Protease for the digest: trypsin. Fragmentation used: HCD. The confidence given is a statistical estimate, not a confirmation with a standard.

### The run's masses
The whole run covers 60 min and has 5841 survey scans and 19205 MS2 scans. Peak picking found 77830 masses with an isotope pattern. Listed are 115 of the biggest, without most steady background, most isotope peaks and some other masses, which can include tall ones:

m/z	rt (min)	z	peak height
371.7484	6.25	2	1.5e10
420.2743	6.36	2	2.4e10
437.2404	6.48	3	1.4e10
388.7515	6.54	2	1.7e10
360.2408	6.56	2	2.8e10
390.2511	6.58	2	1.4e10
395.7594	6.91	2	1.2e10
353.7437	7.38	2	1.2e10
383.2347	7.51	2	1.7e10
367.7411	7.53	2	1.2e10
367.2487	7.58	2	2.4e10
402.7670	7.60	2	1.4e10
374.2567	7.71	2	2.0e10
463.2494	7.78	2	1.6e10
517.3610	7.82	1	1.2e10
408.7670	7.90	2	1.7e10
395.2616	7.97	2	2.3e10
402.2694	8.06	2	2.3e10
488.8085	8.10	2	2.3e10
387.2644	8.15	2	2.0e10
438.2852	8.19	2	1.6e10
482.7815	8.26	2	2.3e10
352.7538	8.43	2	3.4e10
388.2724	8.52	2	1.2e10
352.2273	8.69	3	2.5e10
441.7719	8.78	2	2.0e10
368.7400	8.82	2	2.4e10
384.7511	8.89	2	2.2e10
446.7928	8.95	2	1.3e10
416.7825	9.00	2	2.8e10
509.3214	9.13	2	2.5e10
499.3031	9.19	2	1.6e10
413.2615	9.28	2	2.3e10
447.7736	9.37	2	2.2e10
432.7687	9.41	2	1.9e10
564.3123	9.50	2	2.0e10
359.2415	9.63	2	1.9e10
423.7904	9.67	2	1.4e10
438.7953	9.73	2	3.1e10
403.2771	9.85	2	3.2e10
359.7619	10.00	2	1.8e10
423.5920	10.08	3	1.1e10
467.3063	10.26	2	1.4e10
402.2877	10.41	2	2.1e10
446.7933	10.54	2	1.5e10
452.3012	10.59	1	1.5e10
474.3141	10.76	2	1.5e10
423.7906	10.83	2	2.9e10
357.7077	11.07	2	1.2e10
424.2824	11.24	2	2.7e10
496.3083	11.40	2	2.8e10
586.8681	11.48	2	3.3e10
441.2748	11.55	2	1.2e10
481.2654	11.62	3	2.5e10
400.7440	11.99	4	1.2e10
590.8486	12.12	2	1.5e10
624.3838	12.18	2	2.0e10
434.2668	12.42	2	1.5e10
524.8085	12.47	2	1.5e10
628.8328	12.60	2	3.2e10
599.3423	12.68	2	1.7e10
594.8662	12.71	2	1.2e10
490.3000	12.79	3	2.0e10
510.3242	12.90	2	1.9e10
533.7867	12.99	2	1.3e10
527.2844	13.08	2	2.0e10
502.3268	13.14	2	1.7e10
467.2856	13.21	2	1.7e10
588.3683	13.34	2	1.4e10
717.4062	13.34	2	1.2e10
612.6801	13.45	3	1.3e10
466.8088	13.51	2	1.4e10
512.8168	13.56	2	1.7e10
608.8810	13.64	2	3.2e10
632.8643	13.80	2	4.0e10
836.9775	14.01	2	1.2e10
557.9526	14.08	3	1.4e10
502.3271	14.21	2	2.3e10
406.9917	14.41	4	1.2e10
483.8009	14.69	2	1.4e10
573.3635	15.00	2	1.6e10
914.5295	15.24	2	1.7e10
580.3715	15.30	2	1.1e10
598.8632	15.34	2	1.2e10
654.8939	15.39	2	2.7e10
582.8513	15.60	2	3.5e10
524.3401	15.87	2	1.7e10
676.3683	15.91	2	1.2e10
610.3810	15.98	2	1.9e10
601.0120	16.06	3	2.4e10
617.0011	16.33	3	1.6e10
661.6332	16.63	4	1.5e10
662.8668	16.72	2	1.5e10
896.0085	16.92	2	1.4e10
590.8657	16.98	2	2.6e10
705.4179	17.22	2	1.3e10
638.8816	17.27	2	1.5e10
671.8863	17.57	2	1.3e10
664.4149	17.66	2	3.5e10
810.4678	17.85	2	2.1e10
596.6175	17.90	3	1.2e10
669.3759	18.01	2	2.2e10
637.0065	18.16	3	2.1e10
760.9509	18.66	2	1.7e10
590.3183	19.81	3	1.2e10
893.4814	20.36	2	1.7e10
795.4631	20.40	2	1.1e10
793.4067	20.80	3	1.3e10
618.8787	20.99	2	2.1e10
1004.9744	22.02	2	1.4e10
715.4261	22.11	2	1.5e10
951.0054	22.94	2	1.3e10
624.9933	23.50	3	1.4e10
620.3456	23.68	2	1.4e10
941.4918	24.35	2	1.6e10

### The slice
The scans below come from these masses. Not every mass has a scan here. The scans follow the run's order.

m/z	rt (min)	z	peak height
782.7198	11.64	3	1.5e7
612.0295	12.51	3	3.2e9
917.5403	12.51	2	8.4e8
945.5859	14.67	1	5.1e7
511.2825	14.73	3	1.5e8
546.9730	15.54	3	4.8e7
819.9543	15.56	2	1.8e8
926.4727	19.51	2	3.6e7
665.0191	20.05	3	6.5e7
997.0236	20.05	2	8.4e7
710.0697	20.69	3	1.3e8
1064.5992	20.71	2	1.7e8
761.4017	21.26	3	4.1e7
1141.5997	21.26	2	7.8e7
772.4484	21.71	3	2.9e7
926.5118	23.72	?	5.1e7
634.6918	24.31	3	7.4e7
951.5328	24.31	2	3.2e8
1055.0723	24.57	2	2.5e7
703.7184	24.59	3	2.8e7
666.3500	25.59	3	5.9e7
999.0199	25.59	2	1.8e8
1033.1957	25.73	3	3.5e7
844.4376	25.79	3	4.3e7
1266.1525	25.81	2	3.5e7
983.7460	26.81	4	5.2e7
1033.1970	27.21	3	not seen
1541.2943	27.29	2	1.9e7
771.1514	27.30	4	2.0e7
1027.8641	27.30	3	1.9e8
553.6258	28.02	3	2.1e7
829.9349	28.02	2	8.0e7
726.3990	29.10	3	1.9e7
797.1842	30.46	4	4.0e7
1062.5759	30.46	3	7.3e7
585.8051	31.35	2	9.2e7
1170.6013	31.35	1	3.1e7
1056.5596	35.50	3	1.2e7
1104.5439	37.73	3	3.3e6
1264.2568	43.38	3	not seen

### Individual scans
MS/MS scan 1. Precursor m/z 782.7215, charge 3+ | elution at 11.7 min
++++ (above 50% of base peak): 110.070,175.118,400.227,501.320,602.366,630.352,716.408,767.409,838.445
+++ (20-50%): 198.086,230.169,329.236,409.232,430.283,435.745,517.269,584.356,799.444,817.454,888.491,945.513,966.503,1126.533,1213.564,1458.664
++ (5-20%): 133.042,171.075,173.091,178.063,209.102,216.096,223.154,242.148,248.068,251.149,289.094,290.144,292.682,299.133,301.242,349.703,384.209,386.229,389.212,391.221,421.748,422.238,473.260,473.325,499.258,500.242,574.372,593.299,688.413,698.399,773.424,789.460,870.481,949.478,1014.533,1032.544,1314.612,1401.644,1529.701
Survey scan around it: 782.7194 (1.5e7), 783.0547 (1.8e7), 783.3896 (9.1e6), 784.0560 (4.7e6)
Suggested sequence: [TMT6plex]-VTATNTAGSTSC[Carbamidomethyl]QAHLQVDR
Assignment confidence: near certain
Peaks accounted for: 110.07 [imm H], 133.04 [imm C(cam)], 173.09 [TA internal], 175.12 [y(1)], 198.09 [TN-H2O internal], 209.10 [AH internal], 216.10 [TN internal], 223.15 [HL-CO internal], 230.17 [intact tag], 242.15 [LQ internal], 248.07 [SC[Carbamidomethyl] internal], 251.15 [HL internal], 289.09 [C[Carbamidomethyl]Q internal], 290.14 [y(2)], 301.24 [a(1)], 329.24 [b(1)], 384.21 [y(6)++], 389.21 [y(3)], 430.28 [b(2)], 473.33 [a(3)], 499.26 [y(4)-H2O], 500.24 [y(4)-NH3], 501.32 [b(3)], 517.27 [y(4)], 574.37 [a(4)], 584.36 [b(4)-H2O], 602.37 [b(4)], 630.35 [y(5)], 688.41 [a(5)], 698.40 [b(5)-H2O], 716.41 [b(5)], 767.41 [y(6)], 789.46 [a(6)], 799.44 [b(6)-H2O], 817.45 [b(6)], 838.45 [y(7)], 870.48 [b(7)-H2O], 888.49 [b(7)], 945.51 [b(8)], 949.48 [y(8)-NH3], 966.50 [y(8)], 1014.53 [b(9)-H2O], 1032.54 [b(9)], 1126.53 [y(9)], 1213.56 [y(10)], 1314.61 [y(11)], 1401.64 [y(12)], 1458.66 [y(13)], 1529.70 [y(14)]

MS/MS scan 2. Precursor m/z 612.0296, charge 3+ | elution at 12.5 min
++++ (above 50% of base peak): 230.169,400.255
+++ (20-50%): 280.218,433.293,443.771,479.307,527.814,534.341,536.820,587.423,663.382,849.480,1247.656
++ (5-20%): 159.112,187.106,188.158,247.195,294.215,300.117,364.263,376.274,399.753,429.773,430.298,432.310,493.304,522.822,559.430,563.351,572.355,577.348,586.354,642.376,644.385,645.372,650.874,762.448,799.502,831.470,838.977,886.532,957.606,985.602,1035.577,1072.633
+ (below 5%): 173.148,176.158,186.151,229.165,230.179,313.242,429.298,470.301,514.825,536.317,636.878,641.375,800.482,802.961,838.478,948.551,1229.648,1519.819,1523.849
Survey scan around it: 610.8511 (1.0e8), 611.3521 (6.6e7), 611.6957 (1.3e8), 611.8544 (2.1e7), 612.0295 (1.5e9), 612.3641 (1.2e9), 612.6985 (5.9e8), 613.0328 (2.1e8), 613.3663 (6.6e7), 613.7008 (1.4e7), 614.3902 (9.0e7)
Suggested sequence: [TMT6plex]-K[TMT6plex]PDSVSVETGK[TMT6plex]
Assignment confidence: near certain
Peaks accounted for: 159.11 [SV-CO internal], 187.11 [SV internal], 230.17 [intact tag], 294.22 [b(1)++], 300.12 [PDS internal], 376.27 [y(1)], 400.26 [b(3)++], 433.29 [y(2)], 443.77 [b(4)++], 493.30 [b(5)++], 527.81 [b(6)-H2O++], 534.34 [y(3)], 536.82 [b(6)++], 559.43 [a(1)], 577.35 [b(7)-H2O++], 586.35 [b(7)++], 587.42 [b(1)], 645.37 [y(4)-H2O], 650.87 [b(8)++], 663.38 [y(4)], 762.45 [y(5)], 799.50 [b(3)], 831.47 [y(6)-H2O], 849.48 [y(6)], 886.53 [b(4)], 948.55 [y(7)], 957.61 [a(5)], 985.60 [b(5)], 1035.58 [y(8)], 1072.63 [b(6)], 1229.65 [y(10)-H2O], 1247.66 [y(10)]

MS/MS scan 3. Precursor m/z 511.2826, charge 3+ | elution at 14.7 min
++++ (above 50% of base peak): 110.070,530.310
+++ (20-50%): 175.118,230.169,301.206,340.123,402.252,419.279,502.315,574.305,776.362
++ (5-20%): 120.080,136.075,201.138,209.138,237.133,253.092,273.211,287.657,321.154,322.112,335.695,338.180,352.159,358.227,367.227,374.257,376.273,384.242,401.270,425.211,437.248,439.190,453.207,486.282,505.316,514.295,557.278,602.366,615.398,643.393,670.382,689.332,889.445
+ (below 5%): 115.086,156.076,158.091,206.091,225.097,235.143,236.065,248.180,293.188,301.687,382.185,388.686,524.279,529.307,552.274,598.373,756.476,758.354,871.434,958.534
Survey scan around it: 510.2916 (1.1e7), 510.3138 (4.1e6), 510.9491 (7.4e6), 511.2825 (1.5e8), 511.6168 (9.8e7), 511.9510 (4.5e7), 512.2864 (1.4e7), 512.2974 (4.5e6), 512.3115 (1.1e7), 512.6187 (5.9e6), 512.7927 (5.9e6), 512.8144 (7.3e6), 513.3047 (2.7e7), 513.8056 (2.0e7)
Suggested sequence: [TMT6plex]-ATQILSDHVYR
Assignment confidence: near certain
Peaks accounted for: 110.07 [imm H], 136.08 [imm Y], 158.09 [y(1)-NH3], 175.12 [y(1)], 209.14 [HV-CO internal], 225.10 [DH-CO internal], 230.17 [intact tag], 237.13 [HV internal], 253.09 [DH internal], 273.21 [a(1)], 287.66 [y(4)++], 301.21 [b(1)], 321.15 [y(2)-NH3], 322.11 [SDH-H2O internal], 338.18 [y(2)], 340.12 [SDH internal], 352.16 [DHV internal], 374.26 [a(2)], 384.24 [b(2)-H2O], 388.69 [y(6)++], 402.25 [b(2)], 437.25 [y(3)], 439.19 [SDHV internal], 453.21 [LSDH internal], 502.32 [a(3)], 530.31 [b(3)], 557.28 [y(4)-NH3], 574.31 [y(4)], 615.40 [a(4)], 643.39 [b(4)], 689.33 [y(5)], 756.48 [b(5)], 758.35 [y(6)-H2O], 776.36 [y(6)], 871.43 [y(7)-H2O], 889.45 [y(7)], 958.53 [b(7)]

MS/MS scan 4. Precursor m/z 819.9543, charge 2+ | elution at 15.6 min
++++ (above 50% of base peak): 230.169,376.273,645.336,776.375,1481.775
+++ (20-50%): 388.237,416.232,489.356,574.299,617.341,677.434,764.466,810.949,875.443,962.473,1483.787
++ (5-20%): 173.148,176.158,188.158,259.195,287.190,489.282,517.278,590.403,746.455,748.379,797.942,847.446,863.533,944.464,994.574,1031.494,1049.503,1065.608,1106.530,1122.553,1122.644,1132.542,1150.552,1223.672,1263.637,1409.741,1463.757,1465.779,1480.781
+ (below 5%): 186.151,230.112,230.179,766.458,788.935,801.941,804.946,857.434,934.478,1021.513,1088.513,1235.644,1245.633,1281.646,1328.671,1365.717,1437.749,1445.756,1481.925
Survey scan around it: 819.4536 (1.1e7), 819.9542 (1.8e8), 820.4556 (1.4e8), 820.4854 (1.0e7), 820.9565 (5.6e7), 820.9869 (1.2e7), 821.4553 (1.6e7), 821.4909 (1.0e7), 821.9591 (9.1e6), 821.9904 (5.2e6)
Suggested sequence: [TMT6plex]-GETGAMVSSTLK[TMT6plex]
Assignment confidence: near certain
Peaks accounted for: 230.11 [TGA internal], 230.17 [intact tag], 259.20 [a(1)], 287.19 [b(1)], 376.27 [y(1)], 388.24 [a(2)], 416.23 [b(2)], 489.28 [a(3)], 489.36 [y(2)], 517.28 [b(3)], 574.30 [b(4)], 590.40 [y(3)], 617.34 [a(5)], 645.34 [b(5)], 677.43 [y(4)], 746.46 [y(5)-H2O], 748.38 [a(6)], 764.47 [y(5)], 776.38 [b(6)], 810.95 [precursor-H2O++], 847.45 [a(7)], 857.43 [b(7)-H2O], 863.53 [y(6)], 875.44 [b(7)], 934.48 [a(8)], 944.46 [b(8)-H2O], 962.47 [b(8)], 994.57 [y(7)], 1021.51 [a(9)], 1031.49 [b(9)-H2O], 1049.50 [b(9)], 1065.61 [y(8)], 1122.55 [a(10)], 1132.54 [b(10)-H2O], 1150.55 [b(10)], 1223.67 [y(10)], 1235.64 [a(11)], 1245.63 [b(11)-H2O], 1263.64 [b(11)]

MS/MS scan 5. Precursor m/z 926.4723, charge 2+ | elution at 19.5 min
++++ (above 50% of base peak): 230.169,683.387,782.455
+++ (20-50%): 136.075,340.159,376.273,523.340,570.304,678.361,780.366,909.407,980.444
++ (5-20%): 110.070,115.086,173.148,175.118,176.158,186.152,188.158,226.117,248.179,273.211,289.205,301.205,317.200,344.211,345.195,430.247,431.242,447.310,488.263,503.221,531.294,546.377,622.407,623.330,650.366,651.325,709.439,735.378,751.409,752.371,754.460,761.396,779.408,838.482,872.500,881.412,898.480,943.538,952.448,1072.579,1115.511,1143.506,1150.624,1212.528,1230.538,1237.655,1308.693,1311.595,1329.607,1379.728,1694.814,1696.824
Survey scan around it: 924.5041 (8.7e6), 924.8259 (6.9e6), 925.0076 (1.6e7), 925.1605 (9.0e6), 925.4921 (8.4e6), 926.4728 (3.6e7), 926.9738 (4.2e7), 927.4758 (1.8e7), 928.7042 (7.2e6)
Suggested sequence: [TMT6plex]-SNGYEEAYSVFK[TMT6plex]
Assignment confidence: near certain
Peaks accounted for: 136.08 [imm Y], 230.17 [intact tag], 289.21 [a(1)], 317.20 [b(1)], 376.27 [y(1)], 431.24 [b(2)], 488.26 [b(3)], 523.34 [y(2)], 622.41 [y(3)], 623.33 [a(4)], 651.33 [b(4)], 709.44 [y(4)], 752.37 [a(5)], 780.37 [b(5)], 872.50 [y(5)], 881.41 [a(6)], 909.41 [b(6)], 943.54 [y(6)], 952.45 [a(7)], 980.44 [b(7)], 1072.58 [y(7)], 1115.51 [a(8)], 1143.51 [b(8)], 1212.53 [b(9)-H2O], 1230.54 [b(9)], 1311.60 [b(10)-H2O], 1329.61 [b(10)]

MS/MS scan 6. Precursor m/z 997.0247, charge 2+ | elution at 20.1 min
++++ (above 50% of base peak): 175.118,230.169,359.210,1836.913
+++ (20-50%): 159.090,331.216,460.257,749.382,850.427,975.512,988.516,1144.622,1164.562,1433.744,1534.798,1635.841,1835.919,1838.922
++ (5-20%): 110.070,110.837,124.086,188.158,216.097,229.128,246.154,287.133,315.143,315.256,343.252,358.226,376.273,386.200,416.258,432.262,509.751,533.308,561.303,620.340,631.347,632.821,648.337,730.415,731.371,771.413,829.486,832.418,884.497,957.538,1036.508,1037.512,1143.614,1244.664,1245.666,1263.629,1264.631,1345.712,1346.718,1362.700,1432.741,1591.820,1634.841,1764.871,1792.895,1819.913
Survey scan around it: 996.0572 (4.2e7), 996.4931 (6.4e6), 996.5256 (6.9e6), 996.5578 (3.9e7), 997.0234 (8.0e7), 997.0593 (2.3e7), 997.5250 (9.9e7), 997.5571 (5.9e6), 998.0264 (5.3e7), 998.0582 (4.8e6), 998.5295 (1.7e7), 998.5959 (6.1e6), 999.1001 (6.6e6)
Suggested sequence: [TMT6plex]-ETTSTTWQVVSQAVAR
Assignment confidence: near certain
Peaks accounted for: 159.09 [imm W], 175.12 [y(1)], 216.10 [SQ internal], 229.13 [y(2)-NH3], 230.17 [intact tag], 246.15 [y(2)], 287.13 [SQA internal], 315.14 [WQ internal], 331.22 [a(1)], 359.21 [b(1)], 386.20 [VSQA internal], 416.26 [y(4)], 432.26 [a(2)], 460.26 [b(2)], 533.31 [a(3)], 561.30 [b(3)], 620.34 [a(4)], 631.35 [y(6)], 648.34 [b(4)], 730.42 [y(7)], 731.37 [b(5)-H2O], 749.38 [b(5)], 829.49 [y(8)], 832.42 [b(6)-H2O], 850.43 [b(6)], 957.54 [y(9)], 988.52 [precursor-NH3++], 1036.51 [b(7)], 1037.51 [b(7) isotope], 1143.61 [y(10)], 1144.62 [y(10) isotope], 1164.56 [b(8)], 1244.66 [y(11)], 1245.67 [y(11) isotope], 1263.63 [b(9)], 1264.63 [b(9) isotope], 1345.71 [y(12)], 1346.72 [y(12) isotope], 1362.70 [b(10)], 1432.74 [y(13)], 1433.74 [y(13) isotope], 1634.84 [y(15)]

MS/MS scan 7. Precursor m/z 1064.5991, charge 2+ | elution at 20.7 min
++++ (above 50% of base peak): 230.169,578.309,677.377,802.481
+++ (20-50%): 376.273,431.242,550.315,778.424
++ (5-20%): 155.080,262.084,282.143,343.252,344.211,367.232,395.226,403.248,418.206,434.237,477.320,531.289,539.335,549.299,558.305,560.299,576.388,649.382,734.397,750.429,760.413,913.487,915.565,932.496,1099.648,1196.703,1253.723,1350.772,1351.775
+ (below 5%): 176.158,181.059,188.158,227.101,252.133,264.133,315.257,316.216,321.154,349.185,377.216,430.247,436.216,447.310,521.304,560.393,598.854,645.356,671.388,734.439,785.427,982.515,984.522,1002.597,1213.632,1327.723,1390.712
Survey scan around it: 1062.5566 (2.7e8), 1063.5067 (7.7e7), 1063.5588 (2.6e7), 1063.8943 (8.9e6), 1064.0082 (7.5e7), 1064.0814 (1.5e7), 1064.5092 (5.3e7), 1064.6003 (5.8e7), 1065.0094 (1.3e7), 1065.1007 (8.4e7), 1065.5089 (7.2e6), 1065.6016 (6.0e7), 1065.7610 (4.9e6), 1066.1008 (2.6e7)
Suggested sequence: [TMT6plex]-NSFVTPGPPSIPEVTK[TMT6plex]
Assignment confidence: near certain
Peaks accounted for: 155.08 [PG internal], 227.10 [PE internal], 230.17 [intact tag], 252.13 [PGP internal], 264.13 [PPS-H2O internal], 282.14 [PPS internal], 316.22 [a(1)], 344.21 [b(1)], 349.19 [PGPP internal], 376.27 [y(1)], 395.23 [PPSI internal], 403.25 [a(2)], 431.24 [b(2)], 436.22 [PGPPS internal], 477.32 [y(2)], 549.30 [PGPPSI internal], 550.32 [a(3)], 560.30 [b(3)-H2O], 576.39 [y(3)], 578.31 [b(3)], 598.85 [y(9)++], 649.38 [a(4)], 677.38 [b(4)], 750.43 [a(5)], 760.41 [b(5)-H2O], 778.42 [b(5)], 802.48 [y(5)], 915.57 [y(6)], 932.50 [b(7)], 1002.60 [y(7)], 1099.65 [y(8)], 1196.70 [y(9)], 1213.63 [b(10)], 1253.72 [y(10)], 1350.77 [y(11)], 1351.78 [y(11) isotope]

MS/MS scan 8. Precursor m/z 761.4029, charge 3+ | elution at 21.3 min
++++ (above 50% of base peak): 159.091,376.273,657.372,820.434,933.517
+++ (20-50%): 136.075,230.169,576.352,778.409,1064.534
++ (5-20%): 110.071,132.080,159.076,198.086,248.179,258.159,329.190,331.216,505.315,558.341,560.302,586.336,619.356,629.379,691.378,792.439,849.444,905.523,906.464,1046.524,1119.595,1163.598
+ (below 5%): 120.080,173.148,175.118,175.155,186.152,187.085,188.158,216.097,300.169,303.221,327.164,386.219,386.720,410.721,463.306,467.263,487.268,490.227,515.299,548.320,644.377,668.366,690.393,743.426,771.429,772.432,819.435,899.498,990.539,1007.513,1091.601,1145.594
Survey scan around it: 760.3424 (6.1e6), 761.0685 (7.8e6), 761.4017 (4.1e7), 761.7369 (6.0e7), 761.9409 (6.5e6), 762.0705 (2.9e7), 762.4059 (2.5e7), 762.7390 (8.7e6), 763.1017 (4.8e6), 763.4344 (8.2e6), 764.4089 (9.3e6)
Suggested sequence: [TMT6plex]-TPSAAYLWVGTGASDAEK[TMT6plex]
Assignment confidence: near certain
Peaks accounted for: 136.08 [imm Y], 159.08 [SA internal], 159.09 [imm W], 198.09 [GTG-H2O internal], 216.10 [GTG internal], 230.17 [intact tag], 300.17 [LW internal], 303.22 [a(1)], 327.16 [PSAA internal], 331.22 [b(1)], 376.27 [y(1)], 490.23 [PSAAY internal], 505.32 [y(2)], 515.30 [b(3)], 558.34 [y(3)-H2O], 576.35 [y(3)], 586.34 [b(4)], 629.38 [a(5)], 657.37 [b(5)], 691.38 [y(4)], 778.41 [y(5)], 792.44 [a(6)], 820.43 [b(6)], 849.44 [y(6)], 905.52 [a(7)], 906.46 [y(7)], 933.52 [b(7)], 1007.51 [y(8)], 1046.52 [y(9)-H2O], 1064.53 [y(9)], 1091.60 [a(8)], 1119.60 [b(8)], 1145.59 [y(10)-H2O], 1163.60 [y(10)]

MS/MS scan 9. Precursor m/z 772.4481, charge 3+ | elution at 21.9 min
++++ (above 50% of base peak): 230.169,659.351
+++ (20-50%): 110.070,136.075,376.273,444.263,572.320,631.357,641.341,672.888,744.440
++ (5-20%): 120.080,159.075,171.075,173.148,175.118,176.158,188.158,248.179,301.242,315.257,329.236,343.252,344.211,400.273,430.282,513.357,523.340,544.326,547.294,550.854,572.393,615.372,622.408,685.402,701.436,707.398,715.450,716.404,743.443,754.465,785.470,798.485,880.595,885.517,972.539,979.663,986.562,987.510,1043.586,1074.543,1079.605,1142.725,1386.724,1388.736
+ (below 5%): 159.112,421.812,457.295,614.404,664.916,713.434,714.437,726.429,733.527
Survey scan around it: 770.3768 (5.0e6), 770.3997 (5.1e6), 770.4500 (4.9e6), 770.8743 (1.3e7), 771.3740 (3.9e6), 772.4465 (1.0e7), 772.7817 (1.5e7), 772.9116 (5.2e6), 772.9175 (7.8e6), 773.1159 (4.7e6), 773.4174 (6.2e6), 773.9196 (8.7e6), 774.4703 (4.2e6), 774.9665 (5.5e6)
Suggested sequence: [TMT6plex]-K[TMT6plex]LGLTEEDSVYVFK[TMT6plex]
Assignment confidence: near certain
Peaks accounted for: 120.08 [imm F], 136.08 [imm Y], 230.17 [intact tag], 376.27 [y(1)], 523.34 [y(2)], 550.85 [b(6)++], 615.37 [b(7)++], 622.41 [y(3)], 672.89 [b(8)++], 707.40 [b(9)-H2O++], 716.40 [b(9)++], 785.47 [y(4)]

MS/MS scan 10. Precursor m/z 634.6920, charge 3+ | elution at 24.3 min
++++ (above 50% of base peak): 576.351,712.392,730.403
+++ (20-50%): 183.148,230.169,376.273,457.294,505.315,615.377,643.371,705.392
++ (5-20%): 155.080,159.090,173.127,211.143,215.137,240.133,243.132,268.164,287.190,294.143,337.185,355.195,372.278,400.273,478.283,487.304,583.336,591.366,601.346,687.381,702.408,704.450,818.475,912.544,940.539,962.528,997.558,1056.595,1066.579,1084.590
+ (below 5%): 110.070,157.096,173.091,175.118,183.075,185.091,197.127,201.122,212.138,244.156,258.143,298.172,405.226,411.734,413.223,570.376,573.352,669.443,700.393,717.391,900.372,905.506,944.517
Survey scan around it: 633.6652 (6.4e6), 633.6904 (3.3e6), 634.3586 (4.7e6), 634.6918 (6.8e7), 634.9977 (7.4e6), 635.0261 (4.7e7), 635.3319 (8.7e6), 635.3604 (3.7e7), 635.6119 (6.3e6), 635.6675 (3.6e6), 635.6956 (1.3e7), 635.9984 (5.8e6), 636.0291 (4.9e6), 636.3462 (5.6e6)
Suggested sequence: [TMT6plex]-GIGWSPLGSLEAEK[TMT6plex]
Assignment confidence: near certain
Peaks accounted for: 157.10 [SP-CO internal], 159.09 [imm W], 173.13 [SL-CO internal], 183.15 [PL-CO internal], 185.09 [SP internal], 201.12 [SL internal], 211.14 [PL internal], 215.14 [LE-CO internal], 230.17 [intact tag], 240.13 [LGS-H2O internal], 243.13 [LE internal], 244.16 [y(2)-H2O++], 258.14 [LGS internal], 268.16 [PLG internal], 287.19 [b(1)], 298.17 [SPL internal], 355.20 [SPLG internal], 372.28 [a(2)], 376.27 [y(1)], 400.27 [b(2)], 457.29 [b(3)], 487.30 [y(2)-H2O], 505.32 [y(2)], 576.35 [y(3)], 615.38 [a(4)], 643.37 [b(4)], 687.38 [y(4)-H2O], 702.41 [a(5)], 705.39 [y(4)], 712.39 [b(5)-H2O], 730.40 [b(5)], 818.48 [y(5)], 905.51 [y(6)], 912.54 [a(7)], 940.54 [b(7)], 944.52 [y(7)-H2O], 962.53 [y(7)], 997.56 [b(8)], 1056.60 [a(9)], 1066.58 [b(9)-H2O], 1084.59 [b(9)]
Probably mixed in: [TMT6plex]-TFLIWINEEDHTR (3+, m/z 635.00): 175.12 [y(1)], 413.22 [y(3)], 478.28 [b(2)], 591.37 [b(3)], 704.45 [b(4)], 900.37 [y(7)]

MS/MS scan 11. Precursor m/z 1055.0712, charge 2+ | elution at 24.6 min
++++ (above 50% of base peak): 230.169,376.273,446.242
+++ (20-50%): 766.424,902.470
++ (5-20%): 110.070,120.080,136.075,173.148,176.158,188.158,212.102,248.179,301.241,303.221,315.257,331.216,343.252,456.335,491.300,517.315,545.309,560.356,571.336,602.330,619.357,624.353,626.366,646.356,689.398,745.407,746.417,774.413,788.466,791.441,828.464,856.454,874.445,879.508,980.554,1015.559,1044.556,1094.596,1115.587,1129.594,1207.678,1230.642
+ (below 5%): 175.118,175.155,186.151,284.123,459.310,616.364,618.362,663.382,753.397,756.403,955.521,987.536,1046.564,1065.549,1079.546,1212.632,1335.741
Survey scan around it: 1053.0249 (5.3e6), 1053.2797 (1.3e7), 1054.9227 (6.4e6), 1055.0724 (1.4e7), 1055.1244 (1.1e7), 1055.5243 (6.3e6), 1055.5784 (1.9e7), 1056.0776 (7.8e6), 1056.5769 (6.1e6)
Suggested sequence: [TMT6plex]-TDVTQQLNTLFQDK[TMT6plex]
Assignment confidence: near certain
Peaks accounted for: 120.08 [imm F], 230.17 [intact tag], 303.22 [a(1)], 331.22 [b(1)], 376.27 [y(1)], 446.24 [b(2)], 491.30 [y(2)], 517.32 [a(3)], 545.31 [b(3)], 602.33 [y(3)-NH3], 618.36 [a(4)], 619.36 [y(3)], 646.36 [b(4)], 746.42 [a(5)], 756.40 [b(5)-H2O], 766.42 [y(4)], 774.41 [b(5)], 879.51 [y(5)], 902.47 [b(6)], 980.55 [y(6)], 1015.56 [b(7)], 1046.56 [precursor-NH3++], 1094.60 [y(7)], 1129.59 [b(8)], 1207.68 [y(8)], 1212.63 [b(9)-H2O], 1230.64 [b(9)], 1335.74 [y(9)]

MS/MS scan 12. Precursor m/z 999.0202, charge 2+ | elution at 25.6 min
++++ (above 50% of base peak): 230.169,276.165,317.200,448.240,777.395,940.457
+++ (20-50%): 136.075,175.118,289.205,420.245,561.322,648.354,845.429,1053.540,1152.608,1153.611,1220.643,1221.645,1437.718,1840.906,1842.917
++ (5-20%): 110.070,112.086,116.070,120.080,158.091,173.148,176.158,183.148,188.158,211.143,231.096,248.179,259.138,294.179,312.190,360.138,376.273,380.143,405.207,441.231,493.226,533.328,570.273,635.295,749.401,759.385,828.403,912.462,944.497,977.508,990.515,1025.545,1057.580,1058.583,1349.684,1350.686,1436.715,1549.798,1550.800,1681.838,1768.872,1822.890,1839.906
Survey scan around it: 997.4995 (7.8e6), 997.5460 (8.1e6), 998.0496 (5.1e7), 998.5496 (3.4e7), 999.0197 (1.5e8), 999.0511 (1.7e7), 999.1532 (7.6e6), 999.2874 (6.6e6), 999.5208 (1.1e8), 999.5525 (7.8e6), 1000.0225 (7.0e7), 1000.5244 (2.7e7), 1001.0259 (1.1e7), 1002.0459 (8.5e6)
Suggested sequence: [TMT6plex]-SMLSEYIVPLTEETR
Assignment confidence: near certain
Peaks accounted for: 112.09 [imm R-NH3], 136.08 [imm Y], 158.09 [y(1)-NH3], 175.12 [y(1)], 183.15 [PL-CO internal], 211.14 [PL internal], 230.17 [intact tag], 231.10 [TE internal], 259.14 [y(2)-NH3], 276.17 [y(2)], 289.21 [a(1)], 294.18 [PLT-H2O internal], 312.19 [PLT internal], 317.20 [b(1)], 360.14 [TEE internal], 380.14 [SEY internal], 405.21 [y(3)], 420.25 [a(2)], 441.23 [PLTE internal], 448.24 [b(2)], 493.23 [LSEY internal], 533.33 [a(3)], 561.32 [b(3)], 570.27 [PLTEE internal], 635.30 [y(5)], 648.35 [b(4)], 749.40 [a(5)], 759.39 [b(5)-H2O], 777.40 [b(5)], 828.40 [y(7)-NH3], 845.43 [y(7)], 912.46 [a(6)], 940.46 [b(6)], 944.50 [y(8)], 1025.55 [a(7)], 1053.54 [b(7)], 1057.58 [y(9)], 1058.58 [y(9) isotope], 1152.61 [b(8)], 1153.61 [b(8) isotope], 1220.64 [y(10)], 1221.65 [y(10) isotope], 1349.68 [y(11)], 1436.72 [y(12)], 1549.80 [y(13)]

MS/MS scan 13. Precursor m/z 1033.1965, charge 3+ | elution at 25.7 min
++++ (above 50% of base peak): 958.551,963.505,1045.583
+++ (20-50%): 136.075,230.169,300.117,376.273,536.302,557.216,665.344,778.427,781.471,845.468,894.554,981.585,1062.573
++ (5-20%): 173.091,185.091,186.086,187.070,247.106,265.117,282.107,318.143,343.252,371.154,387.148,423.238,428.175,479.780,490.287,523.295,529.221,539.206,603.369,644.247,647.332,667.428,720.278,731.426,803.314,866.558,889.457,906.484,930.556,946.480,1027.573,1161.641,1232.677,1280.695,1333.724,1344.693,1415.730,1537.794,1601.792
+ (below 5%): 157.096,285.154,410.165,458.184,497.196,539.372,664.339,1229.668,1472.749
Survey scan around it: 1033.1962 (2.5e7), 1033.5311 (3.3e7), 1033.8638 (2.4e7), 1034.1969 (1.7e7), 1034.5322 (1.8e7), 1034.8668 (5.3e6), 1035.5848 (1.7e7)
Suggested sequence: [TMT6plex]-LM[Oxidation]LQNISPSDAGEYTAVVGQLEC[Carbamidomethyl]K[TMT6plex]
Assignment confidence: near certain
Peaks accounted for: 136.08 [imm Y], 157.10 [VG internal], 173.09 [TA internal], 185.09 [SP internal], 186.09 [GQ internal], 187.07 [DA internal], 230.17 [intact tag], 247.11 [YT-H2O internal], 265.12 [YT internal], 282.11 [PSD-H2O internal], 285.15 [VGQ internal], 300.12 [PSD internal], 343.25 [b(1)], 371.15 [PSDA internal], 376.27 [y(1)], 387.15 [SPSD internal], 428.18 [PSDAG internal], 490.29 [b(2)], 536.30 [y(2)], 539.37 [b(3)-CH4SO], 557.22 [PSDAGE internal], 603.37 [b(3)], 647.33 [y(3)-H2O], 665.34 [y(3)], 667.43 [b(4)-CH4SO], 731.43 [b(4)], 778.43 [y(4)], 781.47 [b(5)-CH4SO], 845.47 [b(5)], 889.46 [y(5)-NH3], 894.55 [b(6)-CH4SO], 906.48 [y(5)], 930.56 [a(6)], 946.48 [y(6)-NH3], 958.55 [b(6)], 963.51 [y(6)], 981.59 [b(7)-CH4SO], 1027.57 [b(7)-H2O], 1045.58 [b(7)], 1062.57 [y(7)], 1161.64 [y(8)], 1229.67 [b(9)], 1232.68 [y(9)], 1280.70 [b(10)-CH4SO], 1333.72 [y(10)], 1344.69 [b(10)], 1415.73 [b(11)], 1472.75 [b(12)], 1537.79 [b(13)-CH4SO], 1601.79 [b(13)]

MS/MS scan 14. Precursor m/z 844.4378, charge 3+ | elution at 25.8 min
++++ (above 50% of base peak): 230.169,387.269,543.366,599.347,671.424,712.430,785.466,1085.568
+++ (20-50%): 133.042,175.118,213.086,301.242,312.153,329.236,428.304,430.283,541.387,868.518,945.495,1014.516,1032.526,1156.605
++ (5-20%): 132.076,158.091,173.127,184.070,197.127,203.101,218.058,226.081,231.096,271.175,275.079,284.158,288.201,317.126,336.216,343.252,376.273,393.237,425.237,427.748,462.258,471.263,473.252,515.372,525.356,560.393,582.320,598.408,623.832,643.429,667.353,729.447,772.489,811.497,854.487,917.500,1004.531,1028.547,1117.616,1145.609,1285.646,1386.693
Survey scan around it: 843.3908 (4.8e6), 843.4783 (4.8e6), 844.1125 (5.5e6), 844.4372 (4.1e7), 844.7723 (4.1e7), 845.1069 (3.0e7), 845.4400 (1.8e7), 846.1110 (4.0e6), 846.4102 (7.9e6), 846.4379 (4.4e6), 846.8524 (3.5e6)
Suggested sequence: [TMT6plex]-LSLQNC[Carbamidomethyl]SLTEAGC[Carbamidomethyl]GVLPDVLR
Assignment confidence: near certain
Peaks accounted for: 133.04 [imm C(cam)], 158.09 [y(1)-NH3], 175.12 [y(1)], 203.10 [TE-CO internal], 213.09 [PD internal], 218.06 [GC[Carbamidomethyl] internal], 230.17 [intact tag], 231.10 [TE internal], 271.18 [y(2)-NH3], 275.08 [NC[Carbamidomethyl] internal], 288.20 [y(2)], 312.15 [PDV internal], 317.13 [C[Carbamidomethyl]GV internal], 343.25 [b(1)], 387.27 [y(3)], 425.24 [VLPD internal], 430.28 [b(2)], 515.37 [a(3)], 525.36 [b(3)-H2O], 543.37 [b(3)], 582.32 [y(5)-NH3], 599.35 [y(5)], 643.43 [a(4)], 671.42 [b(4)], 712.43 [y(6)], 785.47 [b(5)], 811.50 [y(7)], 868.52 [y(8)], 917.50 [a(6)], 945.50 [b(6)], 1004.53 [a(7)], 1014.52 [b(7)-H2O], 1028.55 [y(9)], 1032.53 [b(7)], 1085.57 [y(10)], 1117.62 [a(8)], 1145.61 [b(8)], 1156.61 [y(11)], 1285.65 [y(12)], 1386.69 [y(13)]

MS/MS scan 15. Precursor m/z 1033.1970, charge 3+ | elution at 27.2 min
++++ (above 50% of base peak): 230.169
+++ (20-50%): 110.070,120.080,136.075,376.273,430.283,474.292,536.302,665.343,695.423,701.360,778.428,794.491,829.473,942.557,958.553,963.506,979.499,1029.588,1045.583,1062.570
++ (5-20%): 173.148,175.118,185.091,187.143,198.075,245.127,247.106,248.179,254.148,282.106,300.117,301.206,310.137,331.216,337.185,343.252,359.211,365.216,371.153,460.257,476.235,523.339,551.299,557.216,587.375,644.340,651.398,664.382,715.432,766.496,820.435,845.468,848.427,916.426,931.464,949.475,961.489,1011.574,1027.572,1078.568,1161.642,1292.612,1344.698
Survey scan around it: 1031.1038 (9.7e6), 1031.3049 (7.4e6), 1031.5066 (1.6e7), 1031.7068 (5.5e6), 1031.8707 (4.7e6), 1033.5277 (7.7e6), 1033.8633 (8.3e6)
The same precursor as scan 13. A modification may sit on another residue here, which would move the fragments between the two sites. Shared peaks include scan 13's b(10), y(1), y(2), y(3), y(4), y(6), y(7) and y(8).
Suggested sequence: [TMT6plex]-LMLQNISP[Oxidation]SDAGEYTAVVGQLEC[Carbamidomethyl]K[TMT6plex]
Assignment confidence: very likely
Peaks accounted for: 136.08 [imm Y], 230.17 [intact tag], 343.25 [b(1)], 376.27 [y(1)], 474.29 [b(2)], 536.30 [y(2)], 587.38 [b(3)], 665.34 [y(3)], 715.43 [b(4)], 778.43 [y(4)], 829.47 [b(5)], 942.56 [b(6)], 963.51 [y(6)], 1011.57 [b(7)-H2O], 1029.59 [b(7)], 1062.57 [y(7)], 1161.64 [y(8)], 1344.70 [b(10)]

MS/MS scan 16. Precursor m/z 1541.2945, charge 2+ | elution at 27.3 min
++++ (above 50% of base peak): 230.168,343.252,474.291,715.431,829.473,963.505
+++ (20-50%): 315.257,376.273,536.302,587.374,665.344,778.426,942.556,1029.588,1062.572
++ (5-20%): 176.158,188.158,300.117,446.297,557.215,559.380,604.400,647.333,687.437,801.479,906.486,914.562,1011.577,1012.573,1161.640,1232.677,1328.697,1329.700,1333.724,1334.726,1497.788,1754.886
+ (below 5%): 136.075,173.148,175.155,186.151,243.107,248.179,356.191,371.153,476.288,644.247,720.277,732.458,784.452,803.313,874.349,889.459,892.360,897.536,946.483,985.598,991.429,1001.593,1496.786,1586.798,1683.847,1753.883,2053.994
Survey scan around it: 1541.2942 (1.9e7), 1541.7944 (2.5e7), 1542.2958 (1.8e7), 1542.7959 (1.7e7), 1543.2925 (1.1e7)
Against scan 13, the neutral mass is about 15.99 Da lighter. Shared peaks include scan 13's y(3), y(4), y(5), y(6), y(7), y(8), y(9) and y(10). Shifted by that mass: scan 13's b(2) to 474.29, b(3) to 587.37, b(4) to 715.43, b(5) to 829.47, b(6) to 942.56.
Suggested sequence: [TMT6plex]-LMLQNISPSDAGEYTAVVGQLEC[Carbamidomethyl]K[TMT6plex]
Assignment confidence: near certain
Peaks accounted for: 136.08 [imm Y], 230.17 [intact tag], 243.11 [QN internal], 300.12 [PSD internal], 315.26 [a(1)], 343.25 [b(1)], 356.19 [LQN internal], 371.15 [PSDA internal], 376.27 [y(1)], 446.30 [a(2)], 474.29 [b(2)], 536.30 [y(2)], 557.22 [PSDAGE internal], 559.38 [a(3)], 587.37 [b(3)], 647.33 [y(3)-H2O], 665.34 [y(3)], 687.44 [a(4)], 715.43 [b(4)], 778.43 [y(4)], 801.48 [a(5)], 829.47 [b(5)], 889.46 [y(5)-NH3], 906.49 [y(5)], 914.56 [a(6)], 942.56 [b(6)], 946.48 [y(6)-NH3], 963.51 [y(6)], 1001.59 [a(7)], 1011.58 [b(7)-H2O], 1012.57 [b(7)-H2O isotope], 1029.59 [b(7)], 1062.57 [y(7)], 1161.64 [y(8)], 1232.68 [y(9)], 1328.70 [b(10)], 1329.70 [b(10) isotope], 1333.72 [y(10)], 1334.73 [y(10) isotope], 1496.79 [y(11)], 1497.79 [y(11) isotope], 1753.88 [y(14)], 1754.89 [y(14) isotope]

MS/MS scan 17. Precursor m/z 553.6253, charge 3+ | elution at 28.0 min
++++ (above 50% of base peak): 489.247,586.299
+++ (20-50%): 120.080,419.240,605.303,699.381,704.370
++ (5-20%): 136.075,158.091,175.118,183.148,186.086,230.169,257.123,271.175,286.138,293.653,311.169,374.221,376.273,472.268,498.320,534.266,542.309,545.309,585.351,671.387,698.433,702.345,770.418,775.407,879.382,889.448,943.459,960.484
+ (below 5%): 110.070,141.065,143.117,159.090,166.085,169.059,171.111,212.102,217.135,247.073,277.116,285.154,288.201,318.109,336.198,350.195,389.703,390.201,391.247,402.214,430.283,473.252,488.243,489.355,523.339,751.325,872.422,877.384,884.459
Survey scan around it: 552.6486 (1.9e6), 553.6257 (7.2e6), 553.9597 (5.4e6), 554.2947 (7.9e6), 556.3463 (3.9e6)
Suggested sequence: [TMT6plex]-SGDPIANAVADMLR
Assignment confidence: near certain
Peaks accounted for: 143.12 [AV-CO internal], 158.09 [y(1)-NH3], 171.11 [AV internal], 175.12 [y(1)], 186.09 [AN internal], 230.17 [intact tag], 247.07 [DM internal], 257.12 [ANA internal], 271.18 [y(2)-NH3], 285.15 [NAV internal], 286.14 [VAD internal], 288.20 [y(2)], 318.11 [ADM internal], 374.22 [b(2)], 402.21 [y(3)-NH3], 419.24 [y(3)], 489.25 [b(3)], 534.27 [y(4)], 586.30 [b(4)], 605.30 [y(5)], 671.39 [a(5)], 699.38 [b(5)], 704.37 [y(6)], 770.42 [b(6)], 775.41 [y(7)], 872.42 [y(8)-NH3], 884.46 [b(7)], 889.45 [y(8)], 943.46 [y(9)-NH3], 960.48 [y(9)]

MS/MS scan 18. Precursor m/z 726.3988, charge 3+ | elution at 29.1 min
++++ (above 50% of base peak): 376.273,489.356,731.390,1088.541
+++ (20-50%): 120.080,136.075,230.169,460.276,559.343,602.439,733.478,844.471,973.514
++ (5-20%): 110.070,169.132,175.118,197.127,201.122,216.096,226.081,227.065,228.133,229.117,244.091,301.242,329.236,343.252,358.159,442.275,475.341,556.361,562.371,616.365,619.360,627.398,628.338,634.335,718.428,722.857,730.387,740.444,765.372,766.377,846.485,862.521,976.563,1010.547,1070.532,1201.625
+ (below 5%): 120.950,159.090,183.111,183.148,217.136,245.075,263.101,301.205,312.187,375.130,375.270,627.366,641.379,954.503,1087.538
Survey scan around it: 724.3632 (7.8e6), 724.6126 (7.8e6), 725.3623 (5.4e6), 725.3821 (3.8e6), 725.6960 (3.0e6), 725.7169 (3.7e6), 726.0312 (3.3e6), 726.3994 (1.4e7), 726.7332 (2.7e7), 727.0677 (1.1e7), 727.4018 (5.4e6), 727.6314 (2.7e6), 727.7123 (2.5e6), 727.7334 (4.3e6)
Suggested sequence: [TMT6plex]-VMVGDLEDINEMIIK[TMT6plex]
Assignment confidence: near certain
Peaks accounted for: 201.12 [DL-CO internal], 216.10 [NE-CO internal], 226.08 [NE-H2O internal], 227.07 [ED-H2O internal], 228.13 [IN internal], 229.12 [DL internal], 230.17 [intact tag], 244.09 [NE internal], 245.08 [ED internal], 301.24 [a(1)], 329.24 [b(1)], 358.16 [DLE internal], 375.13 [NEM internal], 376.27 [y(1)], 460.28 [b(2)], 489.36 [y(2)], 559.34 [b(3)], 602.44 [y(3)], 616.37 [b(4)], 731.39 [b(5)], 733.48 [y(4)], 844.47 [b(6)], 862.52 [y(5)], 973.51 [b(7)], 976.56 [y(6)], 1070.53 [b(8)-H2O], 1088.54 [b(8)], 1201.63 [b(9)]
Probably mixed in: [TMT6plex]-VNPTVFFDITADGEPLGR (3+, m/z 726.38): 175.12 [y(1)], 442.28 [y(4)], 628.34 [y(6)], 641.38 [b(4)], 740.44 [b(5)]

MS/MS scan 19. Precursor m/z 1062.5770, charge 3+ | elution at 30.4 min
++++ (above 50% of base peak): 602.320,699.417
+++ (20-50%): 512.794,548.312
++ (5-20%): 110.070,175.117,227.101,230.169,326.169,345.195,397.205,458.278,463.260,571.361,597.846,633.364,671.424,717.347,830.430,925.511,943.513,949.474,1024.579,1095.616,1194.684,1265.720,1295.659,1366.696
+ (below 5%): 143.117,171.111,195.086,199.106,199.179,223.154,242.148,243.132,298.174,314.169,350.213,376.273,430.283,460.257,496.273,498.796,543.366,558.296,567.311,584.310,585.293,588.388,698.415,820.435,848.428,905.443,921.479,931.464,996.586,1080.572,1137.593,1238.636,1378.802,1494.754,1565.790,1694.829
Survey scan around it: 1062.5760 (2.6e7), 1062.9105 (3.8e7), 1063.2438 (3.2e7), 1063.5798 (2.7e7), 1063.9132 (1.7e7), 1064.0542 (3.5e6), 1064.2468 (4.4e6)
Suggested sequence: [TMT6plex]-DLLQPEVAVALLEAQAGTGHIIDPATSAR
Assignment confidence: near certain
Peaks accounted for: 110.07 [imm H], 143.12 [VA-CO internal], 171.11 [VA internal], 175.12 [y(1)], 195.09 [GH internal], 199.11 [PE-CO internal], 227.10 [PE internal], 230.17 [intact tag], 242.15 [LQ internal], 243.13 [LE internal], 314.17 [LEA internal], 326.17 [PEV internal], 345.20 [b(1)], 397.21 [PEVA internal], 430.28 [a(2)], 458.28 [b(2)], 496.27 [PEVAV internal], 543.37 [a(3)], 567.31 [PEVAVA internal], 571.36 [b(3)], 584.31 [y(6)-H2O], 585.29 [y(6)-NH3], 602.32 [y(6)], 671.42 [a(4)], 699.42 [b(4)], 717.35 [y(7)], 830.43 [y(8)], 925.51 [b(6)], 943.51 [y(9)], 996.59 [a(7)], 1024.58 [b(7)], 1080.57 [y(10)], 1095.62 [b(8)], 1137.59 [y(11)], 1194.68 [b(9)], 1238.64 [y(12)], 1265.72 [b(10)], 1295.66 [y(13)], 1366.70 [y(14)], 1378.80 [b(11)], 1494.75 [y(15)], 1565.79 [y(16)], 1694.83 [y(17)]

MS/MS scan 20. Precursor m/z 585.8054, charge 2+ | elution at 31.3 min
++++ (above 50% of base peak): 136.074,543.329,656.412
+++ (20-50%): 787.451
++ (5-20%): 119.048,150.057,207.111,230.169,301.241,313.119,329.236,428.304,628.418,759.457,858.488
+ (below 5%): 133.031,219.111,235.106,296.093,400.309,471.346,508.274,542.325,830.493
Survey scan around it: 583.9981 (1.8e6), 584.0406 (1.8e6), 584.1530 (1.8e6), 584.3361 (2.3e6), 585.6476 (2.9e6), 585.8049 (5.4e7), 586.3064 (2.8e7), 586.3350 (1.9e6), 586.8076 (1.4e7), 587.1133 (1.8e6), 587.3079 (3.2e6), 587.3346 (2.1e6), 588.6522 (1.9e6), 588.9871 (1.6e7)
Suggested sequence: [TMT6plex]-VVDLMAYM
Assignment confidence: near certain
Peaks accounted for: 136.07 [imm Y], 150.06 [y(1)], 207.11 [AY-CO internal], 230.17 [intact tag], 235.11 [AY internal], 301.24 [a(1)], 313.12 [y(2)], 329.24 [b(1)], 400.31 [a(2)], 428.30 [b(2)], 543.33 [b(3)], 628.42 [a(4)], 656.41 [b(4)], 759.46 [a(5)], 787.45 [b(5)], 830.49 [a(6)], 858.49 [b(6)]

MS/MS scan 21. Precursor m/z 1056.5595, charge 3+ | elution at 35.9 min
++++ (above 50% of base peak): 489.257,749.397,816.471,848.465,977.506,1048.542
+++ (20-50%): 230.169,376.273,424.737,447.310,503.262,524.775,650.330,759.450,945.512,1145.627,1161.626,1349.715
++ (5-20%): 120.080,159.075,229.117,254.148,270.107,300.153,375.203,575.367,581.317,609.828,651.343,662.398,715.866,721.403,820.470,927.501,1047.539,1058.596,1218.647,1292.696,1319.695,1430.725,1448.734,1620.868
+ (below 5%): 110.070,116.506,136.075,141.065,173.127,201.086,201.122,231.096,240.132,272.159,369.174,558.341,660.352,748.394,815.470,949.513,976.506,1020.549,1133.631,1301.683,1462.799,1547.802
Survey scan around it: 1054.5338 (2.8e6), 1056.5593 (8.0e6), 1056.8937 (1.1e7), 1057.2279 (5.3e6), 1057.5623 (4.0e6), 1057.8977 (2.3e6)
Suggested sequence: [TMT6plex]-SADFVVEAIGTEVGTLGFSIEGPSQAK[TMT6plex]
Assignment confidence: near certain
Peaks accounted for: 120.08 [imm F], 141.07 [GT-H2O internal], 159.08 [GT internal], 173.13 [SI-CO internal], 201.09 [EA internal], 201.12 [SI internal], 229.12 [VE internal], 230.17 [intact tag], 231.10 [TE internal], 254.15 [IGT-H2O internal], 272.16 [IGT internal], 300.15 [VEA internal], 376.27 [y(1)], 447.31 [y(2)], 503.26 [b(3)], 558.34 [y(3)-NH3], 575.37 [y(3)], 650.33 [b(4)], 662.40 [y(4)], 721.40 [a(5)], 749.40 [b(5)], 759.45 [y(5)], 816.47 [y(6)], 820.47 [a(6)], 848.47 [b(6)], 927.50 [y(7)-H2O], 945.51 [y(7)], 949.51 [a(7)], 977.51 [b(7)], 1020.55 [a(8)], 1048.54 [b(8)], 1058.60 [y(8)], 1133.63 [a(9)], 1145.63 [y(9)], 1161.63 [b(9)], 1218.65 [b(10)], 1292.70 [y(10)], 1301.68 [b(11)-H2O], 1319.70 [b(11)], 1349.72 [y(11)], 1430.73 [b(12)-H2O], 1448.73 [b(12)], 1462.80 [y(12)], 1547.80 [b(13)], 1620.87 [y(14)]

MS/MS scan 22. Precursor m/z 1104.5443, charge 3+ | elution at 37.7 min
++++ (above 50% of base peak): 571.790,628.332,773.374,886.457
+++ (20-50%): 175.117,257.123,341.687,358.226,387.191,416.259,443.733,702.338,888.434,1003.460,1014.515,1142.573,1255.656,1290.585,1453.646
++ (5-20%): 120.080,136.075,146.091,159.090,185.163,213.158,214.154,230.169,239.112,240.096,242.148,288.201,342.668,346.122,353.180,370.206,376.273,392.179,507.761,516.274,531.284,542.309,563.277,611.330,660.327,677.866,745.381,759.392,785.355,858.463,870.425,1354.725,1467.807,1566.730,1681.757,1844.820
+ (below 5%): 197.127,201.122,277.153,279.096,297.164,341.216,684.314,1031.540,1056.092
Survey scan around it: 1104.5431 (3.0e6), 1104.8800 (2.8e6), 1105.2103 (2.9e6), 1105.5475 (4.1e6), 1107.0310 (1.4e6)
Suggested sequence: [TMT6plex]-QPSC[Carbamidomethyl]ALQQLVLYDIYWTDEVEDQLR
Assignment confidence: near certain
Peaks accounted for: 136.08 [imm Y], 159.09 [imm W], 175.12 [y(1)], 185.16 [LV-CO internal], 213.16 [LV internal], 214.15 [LQ-CO internal], 230.17 [intact tag], 242.15 [LQ internal], 257.12 [QQ internal], 277.15 [LY internal], 279.10 [YD internal], 288.20 [y(2)], 341.22 [QLV internal], 346.12 [TDE internal], 358.23 [b(1)], 370.21 [LQQ internal], 392.18 [LYD internal], 416.26 [y(3)], 531.28 [y(4)], 542.31 [b(3)], 660.33 [y(5)], 702.34 [b(4)], 745.38 [a(5)], 759.39 [y(6)], 773.37 [b(5)], 858.46 [a(6)], 870.43 [y(7)-H2O], 886.46 [b(6)], 888.43 [y(7)], 1003.46 [y(8)], 1014.52 [b(7)], 1142.57 [b(8)], 1255.66 [b(9)], 1290.59 [y(10)], 1354.73 [b(10)], 1453.65 [y(11)], 1467.81 [b(11)], 1566.73 [y(12)], 1681.76 [y(13)], 1844.82 [y(14)]

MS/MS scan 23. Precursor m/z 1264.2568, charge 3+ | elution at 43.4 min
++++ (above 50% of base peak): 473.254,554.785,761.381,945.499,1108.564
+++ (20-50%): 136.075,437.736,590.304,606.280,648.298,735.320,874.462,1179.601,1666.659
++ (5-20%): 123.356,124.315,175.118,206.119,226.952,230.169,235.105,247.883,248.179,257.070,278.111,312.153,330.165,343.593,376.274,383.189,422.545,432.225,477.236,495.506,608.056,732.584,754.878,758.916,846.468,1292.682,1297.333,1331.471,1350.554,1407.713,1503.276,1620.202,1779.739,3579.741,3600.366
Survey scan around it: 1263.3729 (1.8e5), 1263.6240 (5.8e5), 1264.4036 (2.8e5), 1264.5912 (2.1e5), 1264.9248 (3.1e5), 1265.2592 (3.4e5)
Suggested sequence: [TMT6plex]-SDSEIIAYALDTLYNIISNDEEEEVEENSTR
Assignment confidence: near certain
Peaks accounted for: 136.08 [imm Y], 175.12 [y(1)], 230.17 [intact tag], 235.11 [AY internal], 278.11 [YN internal], 312.15 [SEI-H2O internal], 330.17 [SEI internal], 432.23 [b(2)], 477.24 [y(4)], 606.28 [y(5)], 648.30 [b(4)], 735.32 [y(6)], 761.38 [b(5)], 846.47 [a(6)], 874.46 [b(6)], 945.50 [b(7)], 1108.56 [b(8)], 1179.60 [b(9)], 1292.68 [b(10)], 1350.55 [y(11)], 1407.71 [b(11)], 1666.66 [y(14)], 1779.74 [y(15)]

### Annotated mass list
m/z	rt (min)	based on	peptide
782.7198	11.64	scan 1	[TMT6plex]-VTATNTAGSTSC[Carbamidomethyl]QAHLQVDR
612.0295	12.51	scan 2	[TMT6plex]-K[TMT6plex]PDSVSVETGK[TMT6plex]
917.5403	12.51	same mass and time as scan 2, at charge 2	[TMT6plex]-K[TMT6plex]PDSVSVETGK[TMT6plex]
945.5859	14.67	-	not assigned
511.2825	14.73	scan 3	[TMT6plex]-ATQILSDHVYR
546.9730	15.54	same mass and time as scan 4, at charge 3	[TMT6plex]-GETGAMVSSTLK[TMT6plex]
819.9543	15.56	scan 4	[TMT6plex]-GETGAMVSSTLK[TMT6plex]
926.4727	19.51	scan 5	[TMT6plex]-SNGYEEAYSVFK[TMT6plex]
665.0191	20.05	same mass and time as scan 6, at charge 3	[TMT6plex]-ETTSTTWQVVSQAVAR
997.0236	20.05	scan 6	[TMT6plex]-ETTSTTWQVVSQAVAR
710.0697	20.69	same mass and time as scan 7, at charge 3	[TMT6plex]-NSFVTPGPPSIPEVTK[TMT6plex]
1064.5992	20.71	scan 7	[TMT6plex]-NSFVTPGPPSIPEVTK[TMT6plex]
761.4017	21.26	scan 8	[TMT6plex]-TPSAAYLWVGTGASDAEK[TMT6plex]
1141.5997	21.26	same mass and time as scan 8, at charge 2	[TMT6plex]-TPSAAYLWVGTGASDAEK[TMT6plex]
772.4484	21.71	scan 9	[TMT6plex]-K[TMT6plex]LGLTEEDSVYVFK[TMT6plex]
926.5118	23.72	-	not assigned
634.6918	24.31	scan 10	[TMT6plex]-GIGWSPLGSLEAEK[TMT6plex]
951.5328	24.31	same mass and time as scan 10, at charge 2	[TMT6plex]-GIGWSPLGSLEAEK[TMT6plex]
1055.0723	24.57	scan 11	[TMT6plex]-TDVTQQLNTLFQDK[TMT6plex]
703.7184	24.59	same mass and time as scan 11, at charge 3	[TMT6plex]-TDVTQQLNTLFQDK[TMT6plex]
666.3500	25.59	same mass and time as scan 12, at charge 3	[TMT6plex]-SMLSEYIVPLTEETR
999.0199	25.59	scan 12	[TMT6plex]-SMLSEYIVPLTEETR
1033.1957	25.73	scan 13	[TMT6plex]-LM[Oxidation]LQNISPSDAGEYTAVVGQLEC[Carbamidomethyl]K[TMT6plex]
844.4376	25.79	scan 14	[TMT6plex]-LSLQNC[Carbamidomethyl]SLTEAGC[Carbamidomethyl]GVLPDVLR
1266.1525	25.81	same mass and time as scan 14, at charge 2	[TMT6plex]-LSLQNC[Carbamidomethyl]SLTEAGC[Carbamidomethyl]GVLPDVLR
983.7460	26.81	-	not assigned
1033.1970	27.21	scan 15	[TMT6plex]-LMLQNISP[Oxidation]SDAGEYTAVVGQLEC[Carbamidomethyl]K[TMT6plex]
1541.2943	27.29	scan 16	[TMT6plex]-LMLQNISPSDAGEYTAVVGQLEC[Carbamidomethyl]K[TMT6plex]
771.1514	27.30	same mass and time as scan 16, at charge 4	[TMT6plex]-LMLQNISPSDAGEYTAVVGQLEC[Carbamidomethyl]K[TMT6plex]
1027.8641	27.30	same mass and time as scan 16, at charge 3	[TMT6plex]-LMLQNISPSDAGEYTAVVGQLEC[Carbamidomethyl]K[TMT6plex]
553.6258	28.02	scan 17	[TMT6plex]-SGDPIANAVADMLR
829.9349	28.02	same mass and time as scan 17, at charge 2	[TMT6plex]-SGDPIANAVADMLR
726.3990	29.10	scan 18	[TMT6plex]-VMVGDLEDINEMIIK[TMT6plex]
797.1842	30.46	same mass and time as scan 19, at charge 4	[TMT6plex]-DLLQPEVAVALLEAQAGTGHIIDPATSAR
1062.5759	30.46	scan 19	[TMT6plex]-DLLQPEVAVALLEAQAGTGHIIDPATSAR
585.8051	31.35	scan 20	[TMT6plex]-VVDLMAYM
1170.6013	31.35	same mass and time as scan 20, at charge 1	[TMT6plex]-VVDLMAYM
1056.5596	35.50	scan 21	[TMT6plex]-SADFVVEAIGTEVGTLGFSIEGPSQAK[TMT6plex]
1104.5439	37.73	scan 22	[TMT6plex]-QPSC[Carbamidomethyl]ALQQLVLYDIYWTDEVEDQLR
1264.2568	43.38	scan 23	[TMT6plex]-SDSEIIAYALDTLYNIISNDEEEEVEENSTR